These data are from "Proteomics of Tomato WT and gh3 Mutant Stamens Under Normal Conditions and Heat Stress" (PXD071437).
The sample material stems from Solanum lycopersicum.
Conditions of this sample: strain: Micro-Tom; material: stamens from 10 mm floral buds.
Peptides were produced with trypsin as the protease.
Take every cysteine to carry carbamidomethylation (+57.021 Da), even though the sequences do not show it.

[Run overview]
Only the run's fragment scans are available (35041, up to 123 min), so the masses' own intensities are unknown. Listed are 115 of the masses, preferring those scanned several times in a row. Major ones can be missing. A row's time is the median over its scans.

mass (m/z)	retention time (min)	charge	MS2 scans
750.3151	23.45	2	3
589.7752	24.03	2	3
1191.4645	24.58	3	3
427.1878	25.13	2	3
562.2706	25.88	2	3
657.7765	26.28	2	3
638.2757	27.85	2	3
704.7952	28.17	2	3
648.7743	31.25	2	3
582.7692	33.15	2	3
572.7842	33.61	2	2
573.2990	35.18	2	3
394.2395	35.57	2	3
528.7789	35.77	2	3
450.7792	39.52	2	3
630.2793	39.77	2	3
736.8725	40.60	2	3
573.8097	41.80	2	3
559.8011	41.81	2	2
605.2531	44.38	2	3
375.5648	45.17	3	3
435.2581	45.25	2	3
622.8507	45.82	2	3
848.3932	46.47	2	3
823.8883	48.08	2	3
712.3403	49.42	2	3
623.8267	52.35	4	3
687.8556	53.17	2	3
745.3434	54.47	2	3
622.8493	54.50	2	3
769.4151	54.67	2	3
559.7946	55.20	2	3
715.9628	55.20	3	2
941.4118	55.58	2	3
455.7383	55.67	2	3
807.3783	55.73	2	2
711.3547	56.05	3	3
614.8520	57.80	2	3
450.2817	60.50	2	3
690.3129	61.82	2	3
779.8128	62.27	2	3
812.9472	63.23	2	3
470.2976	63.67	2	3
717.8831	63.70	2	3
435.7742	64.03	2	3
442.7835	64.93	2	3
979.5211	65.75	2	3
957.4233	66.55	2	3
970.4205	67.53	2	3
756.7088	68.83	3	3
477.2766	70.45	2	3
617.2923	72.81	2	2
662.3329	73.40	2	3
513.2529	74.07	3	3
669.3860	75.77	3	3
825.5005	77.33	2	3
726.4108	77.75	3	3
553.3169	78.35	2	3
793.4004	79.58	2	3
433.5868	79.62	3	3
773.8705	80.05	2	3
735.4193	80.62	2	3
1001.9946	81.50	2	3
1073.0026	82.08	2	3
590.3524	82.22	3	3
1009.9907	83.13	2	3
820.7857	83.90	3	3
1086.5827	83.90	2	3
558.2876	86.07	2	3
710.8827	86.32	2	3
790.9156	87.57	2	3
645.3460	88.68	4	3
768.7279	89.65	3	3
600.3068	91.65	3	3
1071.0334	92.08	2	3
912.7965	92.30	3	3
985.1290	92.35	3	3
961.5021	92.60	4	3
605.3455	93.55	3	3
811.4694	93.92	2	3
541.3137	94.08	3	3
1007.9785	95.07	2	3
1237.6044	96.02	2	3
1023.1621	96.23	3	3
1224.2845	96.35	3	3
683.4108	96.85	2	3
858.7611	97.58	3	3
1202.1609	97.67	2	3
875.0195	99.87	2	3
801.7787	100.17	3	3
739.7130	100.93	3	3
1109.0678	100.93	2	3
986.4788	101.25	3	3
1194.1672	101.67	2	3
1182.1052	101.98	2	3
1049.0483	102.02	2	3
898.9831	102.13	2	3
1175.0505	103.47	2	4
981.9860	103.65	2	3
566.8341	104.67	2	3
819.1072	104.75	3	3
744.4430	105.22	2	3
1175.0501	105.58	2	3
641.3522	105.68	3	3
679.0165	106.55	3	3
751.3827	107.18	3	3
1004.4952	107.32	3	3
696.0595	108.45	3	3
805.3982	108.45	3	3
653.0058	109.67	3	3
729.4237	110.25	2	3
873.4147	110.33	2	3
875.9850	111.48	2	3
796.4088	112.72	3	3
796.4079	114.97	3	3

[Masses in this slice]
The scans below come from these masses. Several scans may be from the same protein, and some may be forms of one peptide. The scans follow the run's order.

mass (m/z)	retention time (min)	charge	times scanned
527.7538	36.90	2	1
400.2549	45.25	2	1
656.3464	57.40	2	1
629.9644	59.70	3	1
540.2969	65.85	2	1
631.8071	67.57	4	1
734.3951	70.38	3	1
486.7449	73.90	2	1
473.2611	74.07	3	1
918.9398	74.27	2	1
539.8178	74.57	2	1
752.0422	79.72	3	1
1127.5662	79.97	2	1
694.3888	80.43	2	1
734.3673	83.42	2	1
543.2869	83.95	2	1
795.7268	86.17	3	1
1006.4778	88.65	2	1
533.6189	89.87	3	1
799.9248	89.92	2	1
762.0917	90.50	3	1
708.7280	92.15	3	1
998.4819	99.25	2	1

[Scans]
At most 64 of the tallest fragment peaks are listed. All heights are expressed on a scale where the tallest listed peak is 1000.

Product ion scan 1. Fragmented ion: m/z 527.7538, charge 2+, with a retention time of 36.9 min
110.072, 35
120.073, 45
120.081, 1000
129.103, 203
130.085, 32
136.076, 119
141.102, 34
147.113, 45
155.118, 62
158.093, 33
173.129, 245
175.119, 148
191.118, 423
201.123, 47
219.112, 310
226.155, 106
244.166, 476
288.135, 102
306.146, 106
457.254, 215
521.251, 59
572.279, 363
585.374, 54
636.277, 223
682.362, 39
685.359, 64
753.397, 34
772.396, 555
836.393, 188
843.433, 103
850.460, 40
Peak assignments: 175.119 [y1 +R], 521.251 [y4 +AQM[Oxidation]], 636.277 [y5 +D], 836.393 [y7 +SI], 219.112 [b2 +FA], 306.146 [b3 +S], 158.093 [y1-17], 457.254 [y4-64], 572.279 [y5-64], 685.359 [y6-64], 772.396 [y7-64], 843.433 [y8-64], 288.135 [b3-18], 191.118 [a2], 173.129 [int(SI-28)], 201.123 [int(SI)], 120.081 [Imm-F]
Best candidate: FASIDAQM[Oxidation]R
Assignment confidence: 99%
Source protein: Phosphoenolpyruvate carboxylase (ppc2, A0A3Q7HGM6)

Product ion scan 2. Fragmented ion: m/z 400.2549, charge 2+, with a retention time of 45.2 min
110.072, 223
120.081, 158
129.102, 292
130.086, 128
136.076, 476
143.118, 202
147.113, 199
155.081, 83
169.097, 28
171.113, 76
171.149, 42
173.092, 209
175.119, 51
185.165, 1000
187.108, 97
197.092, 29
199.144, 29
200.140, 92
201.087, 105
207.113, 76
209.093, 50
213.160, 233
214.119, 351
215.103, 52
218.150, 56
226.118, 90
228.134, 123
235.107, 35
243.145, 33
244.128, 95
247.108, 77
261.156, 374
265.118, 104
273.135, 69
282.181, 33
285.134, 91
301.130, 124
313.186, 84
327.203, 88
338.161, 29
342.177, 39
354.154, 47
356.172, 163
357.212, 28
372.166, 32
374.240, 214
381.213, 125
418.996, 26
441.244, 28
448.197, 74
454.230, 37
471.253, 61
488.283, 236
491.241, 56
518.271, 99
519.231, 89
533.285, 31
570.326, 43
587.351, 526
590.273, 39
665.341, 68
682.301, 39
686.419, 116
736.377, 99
Peak assignments: 147.113 [y1 +K], 261.156 [y2 +N], 374.240 [y3 +L], 488.283 [y4 +N], 587.351 [y5 +V], 686.419 [y6 +V], 213.160 [b2 +LV], 129.102 [y1-18], 130.086 [y1-17], 243.145 [y2-18], 244.128 [y2-17], 357.212 [y3-17], 471.253 [y4-17], 570.326 [y5-17], 185.165 [a2], 171.149 [int(VV-28)], 199.144 [int(VV)], 200.140 [int(NL-28)], 214.119 [int(VN)], 228.134 [int(NL)], 313.186 [int(VVN)], 327.203 [int(VNL)], 342.177 [int(NLN)], 441.244 [int(VNLN)]
Best candidate: LVVNLNK
Assignment confidence: 98%
Source protein: Phosphoenolpyruvate carboxylase (ppc2, A0A3Q7HGM6)

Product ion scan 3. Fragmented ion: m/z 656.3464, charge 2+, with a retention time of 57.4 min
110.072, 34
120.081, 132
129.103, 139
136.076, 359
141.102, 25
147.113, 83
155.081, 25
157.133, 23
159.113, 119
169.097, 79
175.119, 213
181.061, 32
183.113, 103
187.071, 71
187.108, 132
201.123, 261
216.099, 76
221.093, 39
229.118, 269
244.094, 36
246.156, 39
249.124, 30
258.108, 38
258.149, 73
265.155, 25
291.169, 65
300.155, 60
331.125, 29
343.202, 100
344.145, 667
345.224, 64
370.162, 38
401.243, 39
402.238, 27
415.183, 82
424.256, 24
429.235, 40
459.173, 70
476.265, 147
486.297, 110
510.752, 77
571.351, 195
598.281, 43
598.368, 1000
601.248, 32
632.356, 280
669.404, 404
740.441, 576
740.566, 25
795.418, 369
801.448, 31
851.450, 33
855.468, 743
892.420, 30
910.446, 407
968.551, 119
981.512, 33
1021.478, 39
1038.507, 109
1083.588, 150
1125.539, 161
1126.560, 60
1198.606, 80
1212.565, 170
Peak assignments: 175.119 [y1 +R], 246.156 [y2 +A], 598.368 [y6], 669.404 [y7 +A], 740.441 [y8 +A], 855.468 [y9 +D], 968.551 [y10 +L], 1083.588 [y11 +D], 1198.606 [y12 +D], 229.118 [b2 +LD], 344.145 [b3 +D], 476.265 [y10-17^2], 201.123 [a2], 141.102 [int(AP-28)], 169.097 [int(AP)], 187.071 [int(DA)], 258.108 [int(DAA)], 300.155 [int(LDA)], 415.183 [int(DLDA)], 424.256 [int(PAAIA)], 459.173 [int(DDLD)]
Best candidate: LDDLDAAPAAIAR
Assignment confidence: 99%
Source protein: Phosphoenolpyruvate carboxylase (ppc2, A0A3Q7HGM6)
Likely co-fragmented peptide: VSSQDYGVMGLR/2 at m/z 656.32, with 187.108 [b2], 345.224 [y3], 632.356 [y6], 795.418 [y7], 910.446 [y8], 1038.507 [y9], 1125.539 [y10], 1212.565 [y11]

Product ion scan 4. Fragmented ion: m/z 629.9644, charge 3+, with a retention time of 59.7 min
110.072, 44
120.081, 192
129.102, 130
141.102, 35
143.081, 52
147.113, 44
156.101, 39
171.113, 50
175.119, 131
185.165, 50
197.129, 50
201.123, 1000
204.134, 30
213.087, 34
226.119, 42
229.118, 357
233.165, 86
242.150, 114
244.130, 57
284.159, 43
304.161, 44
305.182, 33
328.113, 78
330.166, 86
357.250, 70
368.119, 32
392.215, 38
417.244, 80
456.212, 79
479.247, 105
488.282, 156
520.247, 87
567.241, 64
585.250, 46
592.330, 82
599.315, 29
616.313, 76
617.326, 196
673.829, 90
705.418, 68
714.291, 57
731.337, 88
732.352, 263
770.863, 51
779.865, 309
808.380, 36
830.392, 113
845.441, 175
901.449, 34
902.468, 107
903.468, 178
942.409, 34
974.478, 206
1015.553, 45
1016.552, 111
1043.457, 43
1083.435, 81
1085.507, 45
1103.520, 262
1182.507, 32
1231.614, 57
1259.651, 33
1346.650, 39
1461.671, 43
Peak assignments: 175.119 [y1 +R], 304.161 [y2 +E], 417.244 [y3 +L], 488.282 [y4 +A], 617.326 [y5 +E], 732.352 [y6 +D], 845.441 [y7 +L], 974.478 [y8 +E], 1103.520 [y9 +E], 1231.614 [y10 +K], 616.313 [y10^2], 1346.650 [y11 +D], 673.829 [y11^2], 1461.671 [y12 +D], 731.337 [y12^2], 779.865 [y13^2 +P], 520.247 [y13^3], 830.392 [y14^2 +T], 229.118 [b2 +DI], 330.166 [b3 +T], 1043.457 [b9], 599.315 [y5-18], 1085.507 [y9-18], 770.863 [y13-18^2], 201.123 [a2], 213.087 [int(PD)], 244.130 [int(DK)], 328.113 [int(PDD)], 456.212 [int(PDDK)], 585.250 [int(PDDKE)], 714.291 [int(PDDKEE)]
Best candidate: DITPDDKEELDEALER
Assignment confidence: 99%
Source protein: Phosphoenolpyruvate carboxylase (ppc2, A0A3Q7HGM6)

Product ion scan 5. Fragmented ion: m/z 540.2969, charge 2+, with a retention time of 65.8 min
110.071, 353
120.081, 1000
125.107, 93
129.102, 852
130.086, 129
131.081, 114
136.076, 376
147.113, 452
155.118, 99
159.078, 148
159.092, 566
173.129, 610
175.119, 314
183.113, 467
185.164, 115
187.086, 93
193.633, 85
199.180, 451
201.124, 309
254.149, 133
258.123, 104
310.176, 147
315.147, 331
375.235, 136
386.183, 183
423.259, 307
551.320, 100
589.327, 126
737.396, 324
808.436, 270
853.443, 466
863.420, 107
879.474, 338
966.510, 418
Peak assignments: 147.113 [y1 +K], 310.176 [y2 +Y], 423.259 [y3 +L], 551.320 [y4 +Q], 737.396 [y5 +W], 808.436 [y6 +A], 879.474 [y7 +A], 966.510 [y8 +S], 201.124 [b2 +LS], 129.102 [y1-18], 130.086 [y1-17], 183.113 [b2-18], 254.149 [b3-18], 173.129 [a2], 131.081 [int(SA-28)], 159.078 [int(SA)], 258.123 [int(AW)], 315.147 [int(WQ)], 386.183 [int(AWQ)], 136.076 [Imm-Y], 159.092 [Imm-W]
Best candidate: LSAAWQLYK
Assignment confidence: 99%
Source protein: Phosphoenolpyruvate carboxylase (ppc2, A0A3Q7HGM6)

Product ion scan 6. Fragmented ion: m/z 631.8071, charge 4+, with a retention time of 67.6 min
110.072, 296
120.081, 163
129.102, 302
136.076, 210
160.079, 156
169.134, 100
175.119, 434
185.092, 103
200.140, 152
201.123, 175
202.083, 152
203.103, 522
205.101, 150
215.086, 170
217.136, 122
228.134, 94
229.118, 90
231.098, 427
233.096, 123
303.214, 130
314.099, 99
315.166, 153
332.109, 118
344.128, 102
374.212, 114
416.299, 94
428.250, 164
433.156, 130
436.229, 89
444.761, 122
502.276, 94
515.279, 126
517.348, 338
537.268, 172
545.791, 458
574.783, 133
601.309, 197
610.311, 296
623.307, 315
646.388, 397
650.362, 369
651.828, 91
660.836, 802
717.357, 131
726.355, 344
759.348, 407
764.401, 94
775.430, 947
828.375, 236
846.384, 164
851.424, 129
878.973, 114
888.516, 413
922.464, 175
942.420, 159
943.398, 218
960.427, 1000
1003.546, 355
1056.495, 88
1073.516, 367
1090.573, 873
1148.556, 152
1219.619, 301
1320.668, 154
Peak assignments: 175.119 [y1 +R], 303.214 [y2 +K], 416.299 [y3 +L], 517.348 [y4 +T], 646.388 [y5 +E], 775.430 [y6 +E], 888.516 [y7 +I], 444.761 [y7^2], 1003.546 [y8 +D], 502.276 [y8^2], 1090.573 [y9 +S], 545.791 [y9^2], 1219.619 [y10 +E], 610.311 [y10^2], 1320.668 [y11 +T], 660.836 [y11^2], 726.355 [y12^2 +M], 315.166 [b3 +KGE], 428.250 [b4 +L], 515.279 [b5 +S], 759.348 [b7 +DE], 846.384 [b8 +S], 960.427 [b9 +N], 1073.516 [b10 +L], 200.140 [y3-17^2], 601.309 [y10-18^2], 651.828 [y11-18^2], 717.357 [y12-18^2], 828.375 [b8-18], 942.420 [b9-18], 943.398 [b9-17], 1056.495 [b10-17], 201.123 [int(LS)], 202.083 [int(SN)], 203.103 [int(TE-28)], 205.101 [int(MT-28)], 215.086 [int(MT-18)], 228.134 [int(NL)], 229.118 [int(DI)], 231.098 [int(TE)], 233.096 [int(MT)], 314.099 [int(SDE-18)], 332.109 [int(SDE)], 433.156 [int(TESD)]
Best candidate: KGELSDESNLMTESDIEETLKR
Assignment confidence: 99%
Source protein: Phosphoenolpyruvate carboxylase (ppc2, A0A3Q7HGM6)
Likely co-fragmented peptide: TLHGLQPPEASNLFNEK/3 at m/z 632.33, with 537.268 [y4], 650.362 [b6], 851.424 [y7], 922.464 [y8], 1148.556 [y10]

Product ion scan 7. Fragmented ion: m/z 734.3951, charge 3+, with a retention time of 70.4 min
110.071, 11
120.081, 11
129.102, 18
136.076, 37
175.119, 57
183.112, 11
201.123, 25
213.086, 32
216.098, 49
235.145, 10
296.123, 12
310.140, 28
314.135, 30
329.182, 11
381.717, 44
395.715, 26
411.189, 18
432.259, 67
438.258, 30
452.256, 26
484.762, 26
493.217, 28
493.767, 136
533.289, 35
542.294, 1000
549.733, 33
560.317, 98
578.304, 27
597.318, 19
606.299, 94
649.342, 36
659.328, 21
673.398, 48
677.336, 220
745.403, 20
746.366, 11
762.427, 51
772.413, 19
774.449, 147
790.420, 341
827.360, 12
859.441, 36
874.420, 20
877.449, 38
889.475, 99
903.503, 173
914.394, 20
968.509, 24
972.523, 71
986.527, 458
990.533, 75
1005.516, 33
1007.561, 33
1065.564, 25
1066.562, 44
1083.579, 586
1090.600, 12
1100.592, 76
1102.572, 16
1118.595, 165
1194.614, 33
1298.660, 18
Peak assignments: 175.119 [y1 +R], 432.259 [y4 +GSL], 560.317 [y5 +Q], 673.398 [y6 +I], 774.449 [y7 +T], 889.475 [y8 +D], 986.527 [y9 +P], 493.767 [y9^2], 1083.579 [y10 +P], 542.294 [y10^2], 1298.660 [y12 +SQ], 493.217 [b6], 606.299 [b7 +L], 677.336 [b8 +A], 790.420 [b9 +I], 395.715 [b9^2], 903.503 [b10 +L], 452.256 [b10^2], 990.533 [b11 +S], 1118.595 [b12 +Q], 968.509 [y9-18], 484.762 [y9-18^2], 1065.564 [y10-18], 1066.562 [y10-17], 533.289 [y10-18^2], 1194.614 [y11-17], 597.318 [y11-18^2], 659.328 [b8-18], 772.413 [b9-18], 972.523 [b11-18], 1100.592 [b12-18], 1005.516 [b21-17^2], 578.304 [a7], 649.342 [a8], 762.427 [a9], 1090.600 [a12], 183.112 [int(LS-18)], 201.123 [int(LS)], 213.086 [int(PD)], 216.098 [int(SQ)], 296.123 [int(PDT-18)], 310.140 [int(PPD)], 314.135 [int(PDT)], 329.182 [int(LSQ)], 411.189 [int(PPDT)], 110.071 [Imm-H]
Best candidate: GGGPSHLAILSQPPDTIQGSLR
Assignment confidence: 99%
Source protein: Phosphoenolpyruvate carboxylase (ppc2, A0A3Q7HGM6)

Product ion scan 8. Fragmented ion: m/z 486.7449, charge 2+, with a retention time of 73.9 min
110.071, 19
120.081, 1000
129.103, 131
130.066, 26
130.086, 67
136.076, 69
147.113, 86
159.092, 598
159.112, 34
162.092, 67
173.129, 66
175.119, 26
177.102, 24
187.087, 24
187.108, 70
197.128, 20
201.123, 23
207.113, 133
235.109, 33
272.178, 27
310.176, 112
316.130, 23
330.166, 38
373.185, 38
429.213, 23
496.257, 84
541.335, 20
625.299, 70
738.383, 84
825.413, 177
Peak assignments: 147.113 [y1 +K], 310.176 [y2 +Y], 496.257 [y3 +W], 625.299 [y4 +E], 738.383 [y5 +I], 825.413 [y6 +S], 235.109 [b2 +FS], 129.103 [y1-18], 130.086 [y1-17], 207.113 [a2], 173.129 [int(SI-28)], 201.123 [int(SI)], 316.130 [int(EW)], 330.166 [int(SIE)], 429.213 [int(IEW)], 120.081 [Imm-F], 136.076 [Imm-Y], 159.092 [Imm-W]
Best candidate: FSIEWYK
Assignment confidence: 99%
Source protein: Phosphoenolpyruvate carboxylase (ppc2, A0A3Q7HGM6)

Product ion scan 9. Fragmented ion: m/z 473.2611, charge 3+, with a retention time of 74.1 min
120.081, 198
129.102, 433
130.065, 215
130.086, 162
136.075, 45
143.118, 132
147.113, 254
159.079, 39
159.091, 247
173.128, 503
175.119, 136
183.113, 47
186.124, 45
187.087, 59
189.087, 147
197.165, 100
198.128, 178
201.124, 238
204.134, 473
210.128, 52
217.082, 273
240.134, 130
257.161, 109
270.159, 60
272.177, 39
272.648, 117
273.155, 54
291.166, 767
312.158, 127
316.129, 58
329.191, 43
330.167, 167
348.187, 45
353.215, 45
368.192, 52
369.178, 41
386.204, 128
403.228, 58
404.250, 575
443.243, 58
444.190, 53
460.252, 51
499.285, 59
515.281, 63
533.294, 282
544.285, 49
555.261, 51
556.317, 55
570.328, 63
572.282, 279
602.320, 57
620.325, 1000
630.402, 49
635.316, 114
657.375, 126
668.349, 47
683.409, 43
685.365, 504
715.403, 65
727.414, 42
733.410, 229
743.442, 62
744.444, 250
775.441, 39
Peak assignments: 147.113 [y1 +K], 204.134 [y2 +G], 291.166 [y3 +S], 404.250 [y4 +L], 533.294 [y5 +E], 620.325 [y6 +S], 733.410 [y7 +L], 257.161 [b2 +KQ], 386.204 [b3 +E], 572.282 [b4 +W], 685.365 [b5 +L], 443.243 [b7^2 +LS], 129.102 [y1-18], 130.086 [y1-17], 186.124 [y2-18], 273.155 [y3-18], 515.281 [y5-18], 602.320 [y6-18], 715.403 [y7-18], 240.134 [b2-17], 120.081 [b2-18^2], 368.192 [b3-18], 369.178 [b3-17], 555.261 [b4-17], 544.285 [a4], 657.375 [a5], 173.128 [int(LS-28)], 183.113 [int(LS-18)], 189.087 [int(SE-28)], 201.124 [int(LS)], 217.082 [int(SE)], 312.158 [int(LSE-18)], 316.129 [int(EW)], 330.167 [int(LSE)], 444.190 [int(QEW)], 159.091 [Imm-W]
Best candidate: KQEWLLSELSGK
Assignment confidence: 99%
Source protein: Phosphoenolpyruvate carboxylase (ppc2, A0A3Q7HGM6)

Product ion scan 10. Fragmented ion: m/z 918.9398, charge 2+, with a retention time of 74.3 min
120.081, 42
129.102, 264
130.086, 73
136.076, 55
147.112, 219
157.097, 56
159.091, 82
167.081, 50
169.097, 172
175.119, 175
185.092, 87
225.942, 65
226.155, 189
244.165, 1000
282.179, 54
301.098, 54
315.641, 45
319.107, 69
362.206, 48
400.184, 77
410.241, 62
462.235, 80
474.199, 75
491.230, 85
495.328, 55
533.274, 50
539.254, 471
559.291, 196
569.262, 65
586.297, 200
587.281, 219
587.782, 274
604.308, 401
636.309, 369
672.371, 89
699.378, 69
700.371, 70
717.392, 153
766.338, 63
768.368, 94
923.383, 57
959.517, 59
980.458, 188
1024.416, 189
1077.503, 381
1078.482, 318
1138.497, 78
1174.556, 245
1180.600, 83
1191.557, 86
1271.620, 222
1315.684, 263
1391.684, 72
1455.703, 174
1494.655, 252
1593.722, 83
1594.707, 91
Peak assignments: 147.112 [y1 +K], 244.165 [y2 +P], 700.371 [y6], 1180.600 [y10], 923.383 [b8], 1024.416 [b9 +T], 569.262 [b10^2 +I], 1494.655 [b13 +WNG], 1593.722 [b14 +V], 129.102 [y1-18], 130.086 [y1-17], 226.155 [y2-18], 120.081 [Imm-F], 136.076 [Imm-Y], 159.091 [Imm-W]
Best candidate: AGMSYFHETIWNGVPK
Assignment confidence: 90%
Source protein: Phosphoenolpyruvate carboxylase (ppc2, A0A3Q7HGM6)

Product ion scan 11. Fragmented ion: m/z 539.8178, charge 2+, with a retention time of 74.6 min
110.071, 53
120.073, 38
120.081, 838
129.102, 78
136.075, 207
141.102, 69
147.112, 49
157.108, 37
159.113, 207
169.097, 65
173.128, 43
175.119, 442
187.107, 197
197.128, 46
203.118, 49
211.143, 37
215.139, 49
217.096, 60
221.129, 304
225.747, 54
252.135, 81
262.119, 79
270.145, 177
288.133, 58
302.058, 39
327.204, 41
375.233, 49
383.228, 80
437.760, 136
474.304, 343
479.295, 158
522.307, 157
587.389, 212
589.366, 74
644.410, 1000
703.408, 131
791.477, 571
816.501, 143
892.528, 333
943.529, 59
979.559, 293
Peak assignments: 175.119 [y1 +R], 474.304 [y4 +SLV], 587.389 [y5 +L], 644.410 [y6 +G], 791.477 [y7 +F], 892.528 [y8 +T], 979.559 [y9 +S], 187.107 [b2 +VS], 157.108 [y1-18], 437.760 [y8-18^2], 169.097 [b2-18], 270.145 [b3-18], 159.113 [a2], 120.081 [Imm-F]
Best candidate: VSTFGLSLVR
Assignment confidence: 99%
Source protein: Phosphoenolpyruvate carboxylase (ppc2, A0A3Q7HGM6)

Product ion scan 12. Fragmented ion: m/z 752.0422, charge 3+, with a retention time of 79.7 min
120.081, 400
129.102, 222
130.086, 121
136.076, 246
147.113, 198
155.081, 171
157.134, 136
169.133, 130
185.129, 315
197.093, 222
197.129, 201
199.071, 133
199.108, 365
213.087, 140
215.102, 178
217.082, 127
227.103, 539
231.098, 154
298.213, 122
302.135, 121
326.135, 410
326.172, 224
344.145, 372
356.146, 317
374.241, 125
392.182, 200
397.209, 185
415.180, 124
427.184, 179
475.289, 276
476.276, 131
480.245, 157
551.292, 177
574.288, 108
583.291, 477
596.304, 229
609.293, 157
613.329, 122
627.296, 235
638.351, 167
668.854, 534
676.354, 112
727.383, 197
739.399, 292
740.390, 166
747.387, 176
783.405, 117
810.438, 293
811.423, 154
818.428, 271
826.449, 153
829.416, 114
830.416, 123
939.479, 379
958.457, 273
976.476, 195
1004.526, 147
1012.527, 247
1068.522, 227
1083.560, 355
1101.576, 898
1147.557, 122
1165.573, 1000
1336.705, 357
Peak assignments: 147.113 [y1 +K], 374.241 [y3 +NI], 475.289 [y4 +T], 638.351 [y5 +Y], 739.399 [y6 +T], 810.438 [y7 +A], 939.479 [y8 +E], 1068.522 [y9 +E], 1165.573 [y10 +P], 583.291 [y10^2], 613.329 [b6], 976.476 [b9 +FSE], 129.102 [y1-18], 130.086 [y1-17], 397.209 [y7-17^2], 1147.557 [y10-18], 574.288 [y10-18^2], 596.304 [b6-17], 829.416 [b8-18], 958.457 [b9-18], 302.135 [int(EAT)], 356.146 [int(PEE)], 427.184 [int(PEEA)], 120.081 [Imm-F], 136.076 [Imm-Y]
Best candidate: QLLSNGFSEIPEEATYTNIK
Assignment confidence: 90%
Source protein: Phosphoenolpyruvate carboxylase (ppc2, A0A3Q7HGM6)

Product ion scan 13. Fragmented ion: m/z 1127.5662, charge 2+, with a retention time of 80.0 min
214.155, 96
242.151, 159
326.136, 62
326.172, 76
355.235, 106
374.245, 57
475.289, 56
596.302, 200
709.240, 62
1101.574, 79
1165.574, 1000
The same neutral mass as scan 12, in a different charge state and at about the same time. Shared peaks include that scan's y3, y4 and y10.
Peak assignments: 374.245 [y3 +NIK], 475.289 [y4 +T], 1165.574 [y10], 242.151 [b2 +QL], 355.235 [b3 +L], 596.302 [b6-17], 214.155 [a2]
Best candidate: QLLSNGFSEIPEEATYTNIK
Assignment confidence: 90%
Source protein: Phosphoenolpyruvate carboxylase (ppc2, A0A3Q7HGM6)

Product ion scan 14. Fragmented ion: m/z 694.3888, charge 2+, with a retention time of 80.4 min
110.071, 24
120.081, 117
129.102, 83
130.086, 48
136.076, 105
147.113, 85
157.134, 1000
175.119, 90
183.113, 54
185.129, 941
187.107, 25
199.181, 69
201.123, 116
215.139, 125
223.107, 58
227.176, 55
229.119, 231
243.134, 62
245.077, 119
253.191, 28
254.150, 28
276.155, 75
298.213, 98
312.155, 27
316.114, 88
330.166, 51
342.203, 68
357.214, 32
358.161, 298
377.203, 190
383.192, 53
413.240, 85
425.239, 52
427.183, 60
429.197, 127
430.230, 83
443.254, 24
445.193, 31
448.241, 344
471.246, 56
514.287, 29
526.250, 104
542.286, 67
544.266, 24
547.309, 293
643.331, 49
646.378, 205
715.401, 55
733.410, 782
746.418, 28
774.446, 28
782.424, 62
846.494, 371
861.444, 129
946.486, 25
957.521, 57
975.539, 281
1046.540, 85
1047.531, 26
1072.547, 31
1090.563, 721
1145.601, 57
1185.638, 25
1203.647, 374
Peak assignments: 147.113 [y1 +K], 276.155 [y2 +E], 377.203 [y3 +T], 448.241 [y4 +A], 547.309 [y5 +V], 646.378 [y6 +V], 733.410 [y7 +S], 846.494 [y8 +I], 975.539 [y9 +E], 1090.563 [y10 +D], 1203.647 [y11 +L], 185.129 [b2 +AL], 298.213 [b3 +L], 413.240 [b4 +D], 542.286 [b5 +E], 129.102 [y1-18], 130.086 [y1-17], 430.230 [y4-18], 715.401 [y7-18], 957.521 [y9-18], 1072.547 [y10-18], 1185.638 [y11-18], 157.134 [a2], 514.287 [a5], 183.113 [int(IS-18)], 187.107 [int(SV)], 199.181 [int(LL-28)], 201.123 [int(IS)], 215.139 [int(EI-28)], 227.176 [int(LL)], 229.119 [int(LD)], 243.134 [int(EI)], 245.077 [int(DE)], 312.155 [int(EIS-18)], 330.166 [int(EIS)], 342.203 [int(LLD)], 357.214 [int(SVVA)], 358.161 [int(LDE)], 445.193 [int(DEIS)], 471.246 [int(LLDE)]
Best candidate: ALLDEISVVATEK
Assignment confidence: 99%
Source protein: Phosphoenolpyruvate carboxylase (ppc2, A0A3Q7HGM6)

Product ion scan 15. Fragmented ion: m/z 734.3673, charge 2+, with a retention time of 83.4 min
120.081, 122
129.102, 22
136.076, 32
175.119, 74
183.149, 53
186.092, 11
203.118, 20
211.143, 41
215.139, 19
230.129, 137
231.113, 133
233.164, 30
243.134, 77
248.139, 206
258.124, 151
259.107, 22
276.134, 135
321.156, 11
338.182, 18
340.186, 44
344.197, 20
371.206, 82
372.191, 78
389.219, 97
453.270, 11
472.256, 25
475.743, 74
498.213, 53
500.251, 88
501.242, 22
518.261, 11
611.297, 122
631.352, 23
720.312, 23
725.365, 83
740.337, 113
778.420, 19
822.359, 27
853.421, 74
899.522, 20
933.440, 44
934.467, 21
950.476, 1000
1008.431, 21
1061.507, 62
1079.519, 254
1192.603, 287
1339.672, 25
Peak assignments: 175.119 [y1 +R], 338.182 [y2 +Y], 498.213 [y3 +C], 611.297 [y4 +L], 740.337 [y5 +E], 853.421 [y6 +L], 950.476 [y7 +P], 475.743 [y7^2], 1079.519 [y8 +E], 1192.603 [y9 +L], 1339.672 [y10 +F], 276.134 [b2 +QF], 389.219 [b3 +L], 518.261 [b4 +E], 321.156 [y2-17], 1061.507 [y8-18], 258.124 [b2-18], 259.107 [b2-17], 371.206 [b3-18], 372.191 [b3-17], 500.251 [b4-18], 248.139 [a2], 725.365 [p-18^2], 183.149 [int(PL-28)], 211.143 [int(PL)], 215.139 [int(LE-28)], 243.134 [int(LE)], 340.186 [int(LEP)], 453.270 [int(LEPL)], 120.081 [Imm-F], 136.076 [Imm-Y]
Best candidate: QFLEPLELCYR
Assignment confidence: 99%
Source protein: Phosphoenolpyruvate carboxylase (ppc2, A0A3Q7HGM6)

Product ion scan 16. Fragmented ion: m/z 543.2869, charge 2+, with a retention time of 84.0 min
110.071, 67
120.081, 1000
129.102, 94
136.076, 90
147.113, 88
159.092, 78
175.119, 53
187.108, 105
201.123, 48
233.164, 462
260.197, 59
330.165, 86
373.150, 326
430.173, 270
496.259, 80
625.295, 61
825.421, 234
Relative to scan 8, the neutral mass is about 113.08 Da heavier. The peaks in common include that scan's y1, y3, y4 and y6.
Peak assignments: 147.113 [y1 +K], 496.259 [y3 +WY], 625.295 [y4 +E], 825.421 [y6 +SI], 129.102 [y1-18], 233.164 [a2], 201.123 [int(SI)], 330.165 [int(SIE)], 120.081 [Imm-F], 136.076 [Imm-Y], 159.092 [Imm-W]
Best candidate: LFSIEWYK
Assignment confidence: 98%
Source protein: Phosphoenolpyruvate carboxylase (ppc2, A0A3Q7HGM6)

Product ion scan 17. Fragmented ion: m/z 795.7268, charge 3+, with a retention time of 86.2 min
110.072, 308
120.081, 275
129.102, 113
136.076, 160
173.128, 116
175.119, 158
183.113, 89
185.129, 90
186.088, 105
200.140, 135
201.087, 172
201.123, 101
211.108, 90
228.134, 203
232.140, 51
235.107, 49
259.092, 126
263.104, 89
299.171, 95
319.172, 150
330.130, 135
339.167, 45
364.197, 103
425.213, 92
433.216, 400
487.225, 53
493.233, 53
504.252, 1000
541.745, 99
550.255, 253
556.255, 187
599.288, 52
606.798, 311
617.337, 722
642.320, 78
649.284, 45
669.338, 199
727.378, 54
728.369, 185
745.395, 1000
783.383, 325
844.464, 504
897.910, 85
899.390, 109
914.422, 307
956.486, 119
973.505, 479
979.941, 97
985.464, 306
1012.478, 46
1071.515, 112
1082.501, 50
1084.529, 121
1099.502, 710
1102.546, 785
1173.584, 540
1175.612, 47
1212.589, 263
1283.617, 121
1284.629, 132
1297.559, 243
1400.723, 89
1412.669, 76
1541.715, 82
Peak assignments: 175.119 [y1 +R], 232.140 [y2 +G], 319.172 [y3 +S], 433.216 [y4 +N], 504.252 [y5 +A], 617.337 [y6 +I], 745.395 [y7 +Q], 844.464 [y8 +V], 973.505 [y9 +E], 1102.546 [y10 +E], 1173.584 [y11 +A], 1400.723 [y13 +NL], 201.123 [b2 +SI], 425.213 [b4 +SH], 556.255 [b5 +M], 669.338 [b6 +L], 783.383 [b7 +N], 914.422 [b8 +M], 985.464 [b9 +A], 493.233 [b9^2], 1099.502 [b10 +N], 550.255 [b10^2], 1212.589 [b11 +L], 606.798 [b11^2], 1283.617 [b12 +A], 642.320 [b12^2], 1412.669 [b13 +E], 1541.715 [b14 +E], 487.225 [y5-17], 727.378 [y7-18], 728.369 [y7-17], 364.197 [y7-18^2], 956.486 [y9-17], 1084.529 [y10-18], 183.113 [b2-18], 541.745 [b10-17^2], 173.128 [a2], 185.129 [int(LA)], 186.088 [int(AN)], 200.140 [int(LN-28)], 201.087 [int(AE)], 228.134 [int(LN)], 259.092 [int(EE)], 299.171 [int(ANL)], 330.130 [int(AEE)], 110.072 [Imm-H], 1284.629 [b12 isotope]
Best candidate: SISHMLNMANLAEEVQIANSGR
Assignment confidence: 99%
Source protein: Phosphoenolpyruvate carboxylase (ppc2, A0A3Q7HGM6)

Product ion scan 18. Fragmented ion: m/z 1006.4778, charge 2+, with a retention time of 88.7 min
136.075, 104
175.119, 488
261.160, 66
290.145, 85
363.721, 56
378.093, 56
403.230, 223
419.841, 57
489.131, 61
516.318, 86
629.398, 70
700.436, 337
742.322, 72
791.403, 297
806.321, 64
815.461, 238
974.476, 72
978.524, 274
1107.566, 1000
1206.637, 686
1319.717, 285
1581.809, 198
Peak assignments: 175.119 [y1 +R], 290.145 [y2 +D], 403.230 [y3 +L], 516.318 [y4 +L], 629.398 [y5 +L], 700.436 [y6 +A], 815.461 [y7 +D], 978.524 [y8 +Y], 1107.566 [y9 +E], 1206.637 [y10 +V], 1319.717 [y11 +L], 791.403 [y13^2 +DM[Oxidation]], 806.321 [b7], 742.322 [b7-64], 974.476 [p-64^2], 378.093 [int(DDM[Oxidation])], 136.075 [Imm-Y]
Best candidate: VSEDDM[Oxidation]LVEYDALLLDR
Assignment confidence: 99%
Source protein: Phosphoenolpyruvate carboxylase (ppc2, A0A3Q7HGM6)

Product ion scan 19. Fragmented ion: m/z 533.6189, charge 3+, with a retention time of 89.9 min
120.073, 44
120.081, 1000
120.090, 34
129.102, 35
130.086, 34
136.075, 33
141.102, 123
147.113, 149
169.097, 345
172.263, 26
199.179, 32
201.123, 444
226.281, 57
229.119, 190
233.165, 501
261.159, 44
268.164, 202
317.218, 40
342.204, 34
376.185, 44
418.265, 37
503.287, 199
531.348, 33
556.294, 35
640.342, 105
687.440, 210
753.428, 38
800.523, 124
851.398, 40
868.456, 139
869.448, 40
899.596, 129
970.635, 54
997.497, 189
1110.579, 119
Peak assignments: 147.113 [y1 +K], 317.218 [y3 +GI], 503.287 [y5 +GE], 640.342 [y6 +H], 753.428 [y7 +L], 868.456 [y8 +D], 997.497 [y9 +E], 1110.579 [y10 +L], 261.159 [b2 +FL], 376.185 [b3 +D], 129.102 [y1-18], 130.086 [y1-17], 233.165 [a2], 201.123 [int(LD-28)], 229.119 [int(LD)], 342.204 [int(LDI)], 120.081 [Imm-F]
Best candidate: FLDILEDLHGEGIK
Assignment confidence: 99%
Source protein: Phosphoenolpyruvate carboxylase (ppc2, A0A3Q7HGM6)

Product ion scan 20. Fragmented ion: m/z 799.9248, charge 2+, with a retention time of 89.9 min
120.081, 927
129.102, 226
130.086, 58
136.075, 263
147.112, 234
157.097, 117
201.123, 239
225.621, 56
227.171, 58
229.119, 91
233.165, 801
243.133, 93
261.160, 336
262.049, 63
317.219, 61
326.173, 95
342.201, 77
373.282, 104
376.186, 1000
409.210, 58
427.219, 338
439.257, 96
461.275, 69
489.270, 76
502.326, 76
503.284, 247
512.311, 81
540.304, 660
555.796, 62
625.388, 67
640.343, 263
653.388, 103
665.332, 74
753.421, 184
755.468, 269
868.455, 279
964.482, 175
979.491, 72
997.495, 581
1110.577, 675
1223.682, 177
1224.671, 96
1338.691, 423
The same neutral mass as scan 19, in a different charge state and at about the same time. Shared peaks include that scan's y1, y3, y5, y6, y7, y8, y9 and y10.
Peak assignments: 147.112 [y1 +K], 317.219 [y3 +GI], 503.284 [y5 +GE], 640.343 [y6 +H], 753.421 [y7 +L], 868.455 [y8 +D], 997.495 [y9 +E], 1110.577 [y10 +L], 555.796 [y10^2], 1338.691 [y12 +DI], 261.160 [b2 +FL], 376.186 [b3 +D], 489.270 [b4 +I], 129.102 [y1-18], 130.086 [y1-17], 979.491 [y9-18], 233.165 [a2], 461.275 [a4], 201.123 [int(LD-28)], 229.119 [int(LD)], 243.133 [int(LE)], 342.201 [int(LDI)], 120.081 [Imm-F]
Best candidate: FLDILEDLHGEGIK
Assignment confidence: 99%
Source protein: Phosphoenolpyruvate carboxylase (ppc2, A0A3Q7HGM6)

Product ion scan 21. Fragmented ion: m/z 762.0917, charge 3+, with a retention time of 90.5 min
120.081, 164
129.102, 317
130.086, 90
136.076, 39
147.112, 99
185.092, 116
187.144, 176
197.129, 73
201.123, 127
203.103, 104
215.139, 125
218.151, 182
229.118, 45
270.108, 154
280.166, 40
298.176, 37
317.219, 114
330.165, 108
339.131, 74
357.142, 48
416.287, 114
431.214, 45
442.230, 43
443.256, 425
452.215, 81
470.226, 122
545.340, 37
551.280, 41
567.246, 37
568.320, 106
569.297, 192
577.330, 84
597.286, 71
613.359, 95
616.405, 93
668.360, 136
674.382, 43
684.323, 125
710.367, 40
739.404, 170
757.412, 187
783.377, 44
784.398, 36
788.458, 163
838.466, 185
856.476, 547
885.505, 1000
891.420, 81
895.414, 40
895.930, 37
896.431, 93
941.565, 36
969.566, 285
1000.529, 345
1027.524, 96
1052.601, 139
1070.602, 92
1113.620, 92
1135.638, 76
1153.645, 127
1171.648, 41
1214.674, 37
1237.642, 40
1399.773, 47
Peak assignments: 147.112 [y1 +K], 218.151 [y2 +A], 317.219 [y3 +V], 416.287 [y4 +V], 616.405 [y6 +SI], 788.458 [y8 +GD], 885.505 [y9 +P], 443.256 [y9^2], 1000.529 [y10 +D], 1113.620 [y11 +L], 1214.674 [y12 +T], 613.359 [b5], 757.412 [b7 +GS], 856.476 [b8 +V], 969.566 [b9 +L], 1070.602 [b10 +T], 1171.648 [b11 +T], 1399.773 [b13 +LD], 129.102 [y1-18], 130.086 [y1-17], 201.123 [y2-17], 298.176 [b5-18^2], 739.404 [b7-18], 838.466 [b8-18], 1052.601 [b10-18], 1153.645 [b11-18], 577.330 [b11-18^2], 941.565 [a9], 185.092 [int(TT-18)], 187.144 [int(LT-28)], 197.129 [int(LT-18)], 203.103 [int(TT)], 215.139 [int(LT)], 229.118 [int(LD)], 270.108 [int(DPG)], 330.165 [int(TLD)], 357.142 [int(PGDS)], 431.214 [int(TTLD)], 470.226 [int(PGDSI)], 569.297 [int(PGDSIV)]
Best candidate: KLEELGSVLTTLDPGDSIVVAK
Assignment confidence: 99%
Source protein: Phosphoenolpyruvate carboxylase (ppc2, A0A3Q7HGM6)

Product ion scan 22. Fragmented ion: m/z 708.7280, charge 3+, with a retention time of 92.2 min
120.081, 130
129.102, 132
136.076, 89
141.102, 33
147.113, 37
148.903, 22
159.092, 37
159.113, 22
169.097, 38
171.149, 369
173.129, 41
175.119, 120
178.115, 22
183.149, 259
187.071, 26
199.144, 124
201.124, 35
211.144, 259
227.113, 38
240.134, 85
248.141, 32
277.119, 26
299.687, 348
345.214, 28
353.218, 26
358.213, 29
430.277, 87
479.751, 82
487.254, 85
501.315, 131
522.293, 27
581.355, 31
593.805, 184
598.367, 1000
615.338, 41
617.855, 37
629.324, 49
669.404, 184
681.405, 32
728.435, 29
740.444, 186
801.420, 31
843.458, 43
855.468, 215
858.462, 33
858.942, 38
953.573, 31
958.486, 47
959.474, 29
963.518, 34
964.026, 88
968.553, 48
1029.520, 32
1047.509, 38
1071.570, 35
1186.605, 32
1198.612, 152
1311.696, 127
Against scan 3, the neutral mass is about 812.48 Da heavier. Recurring here: scan 3's y1, y6, y7, y8, y9, y10 and y12.
Peak assignments: 175.119 [y1 +R], 430.277 [y4 +AIA], 501.315 [y5 +A], 598.367 [y6 +P], 299.687 [y6^2], 669.404 [y7 +A], 740.444 [y8 +A], 855.468 [y9 +D], 968.553 [y10 +L], 1198.612 [y12 +DD], 1311.696 [y13 +L], 963.518 [y18^2], 199.144 [b2 +VV], 171.149 [a2], 141.102 [int(AP-28)], 169.097 [int(AP)], 183.149 [int(PL-28)], 187.071 [int(DA)], 211.144 [int(PL)], 240.134 [int(AAP)], 277.119 [int(FE)], 353.218 [int(PAAI)], 358.213 [int(PLF)], 487.254 [int(PLFE)], 728.435 [int(PLFEKL)], 120.081 [Imm-F]
Best candidate: VVPLFEKLDDLDAAPAAIAR
Assignment confidence: 99%
Source protein: Phosphoenolpyruvate carboxylase (ppc2, A0A3Q7HGM6)

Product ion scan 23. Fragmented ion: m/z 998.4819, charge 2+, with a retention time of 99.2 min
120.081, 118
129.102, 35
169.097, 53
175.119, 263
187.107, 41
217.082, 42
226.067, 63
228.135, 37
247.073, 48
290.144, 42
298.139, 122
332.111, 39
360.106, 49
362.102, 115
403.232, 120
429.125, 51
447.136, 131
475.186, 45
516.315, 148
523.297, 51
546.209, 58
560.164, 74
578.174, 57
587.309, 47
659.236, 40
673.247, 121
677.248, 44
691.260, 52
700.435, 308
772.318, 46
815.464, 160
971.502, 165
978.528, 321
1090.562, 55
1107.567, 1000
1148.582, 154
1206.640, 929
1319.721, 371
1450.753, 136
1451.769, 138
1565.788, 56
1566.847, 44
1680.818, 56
Compared with scan 18, this peptide measures about 15.99 Da lighter. The peaks in common include scan 18's y3, y4, y6, y7, y8, y9, y10 and y11.
Peak assignments: 175.119 [y1 +R], 290.144 [y2 +D], 403.232 [y3 +L], 516.315 [y4 +L], 700.435 [y6 +AL], 815.464 [y7 +D], 978.528 [y8 +Y], 1107.567 [y9 +E], 1206.640 [y10 +V], 1319.721 [y11 +L], 1450.753 [y12 +M], 1565.788 [y13 +D], 1680.818 [y14 +D], 187.107 [b2 +VS], 546.209 [b5 +EDD], 677.248 [b6 +M], 169.097 [b2-18], 298.139 [b3-18], 659.236 [b6-18], 772.318 [b7-18], 217.082 [int(SE)], 247.073 [int(DM)], 332.111 [int(SED)], 360.106 [int(EDD)], 362.102 [int(DDM)], 447.136 [int(SEDD)], 475.186 [int(DDML)]
Best candidate: VSEDDMLVEYDALLLDR
Assignment confidence: 99%
Source protein: Phosphoenolpyruvate carboxylase (ppc2, A0A3Q7HGM6)

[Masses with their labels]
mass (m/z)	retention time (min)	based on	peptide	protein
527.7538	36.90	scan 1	FASIDAQM[Oxidation]R	ppc2
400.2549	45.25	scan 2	LVVNLNK	ppc2
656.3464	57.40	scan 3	LDDLDAAPAAIAR	ppc2
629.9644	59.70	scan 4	DITPDDKEELDEALER	ppc2
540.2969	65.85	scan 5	LSAAWQLYK	ppc2
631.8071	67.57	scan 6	KGELSDESNLMTESDIEETLKR	ppc2
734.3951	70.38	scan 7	GGGPSHLAILSQPPDTIQGSLR	ppc2
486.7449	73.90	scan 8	FSIEWYK	ppc2
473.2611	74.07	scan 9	KQEWLLSELSGK	ppc2
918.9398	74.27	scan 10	AGMSYFHETIWNGVPK	ppc2
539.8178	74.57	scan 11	VSTFGLSLVR	ppc2
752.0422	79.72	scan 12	QLLSNGFSEIPEEATYTNIK	ppc2
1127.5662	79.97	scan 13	QLLSNGFSEIPEEATYTNIK	ppc2
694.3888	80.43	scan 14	ALLDEISVVATEK	ppc2
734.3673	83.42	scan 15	QFLEPLELCYR	ppc2
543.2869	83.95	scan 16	LFSIEWYK	ppc2
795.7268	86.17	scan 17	SISHMLNMANLAEEVQIANSGR	ppc2
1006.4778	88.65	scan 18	VSEDDM[Oxidation]LVEYDALLLDR	ppc2
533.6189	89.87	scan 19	FLDILEDLHGEGIK	ppc2
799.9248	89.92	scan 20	FLDILEDLHGEGIK	ppc2
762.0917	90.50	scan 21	KLEELGSVLTTLDPGDSIVVAK	ppc2
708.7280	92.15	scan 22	VVPLFEKLDDLDAAPAAIAR	ppc2
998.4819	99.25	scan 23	VSEDDMLVEYDALLLDR	ppc2

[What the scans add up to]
- Scans 1, 2, 3, 4, 5, 6, 7, 8, 9, 10, 11, 12, 13, 14, 15, 16, 17, 18, 19, 20, 21, 22 and 23: 20 peptides of Phosphoenolpyruvate carboxylase (ppc2, A0A3Q7HGM6). These scans cover residues 9-17, 24-54, 75-118, 123-151, 199-214, 238-253, 385-415, 437-446, 480-491, 555-582, 605-613, 642-663 and 709-721 of its 964 residues.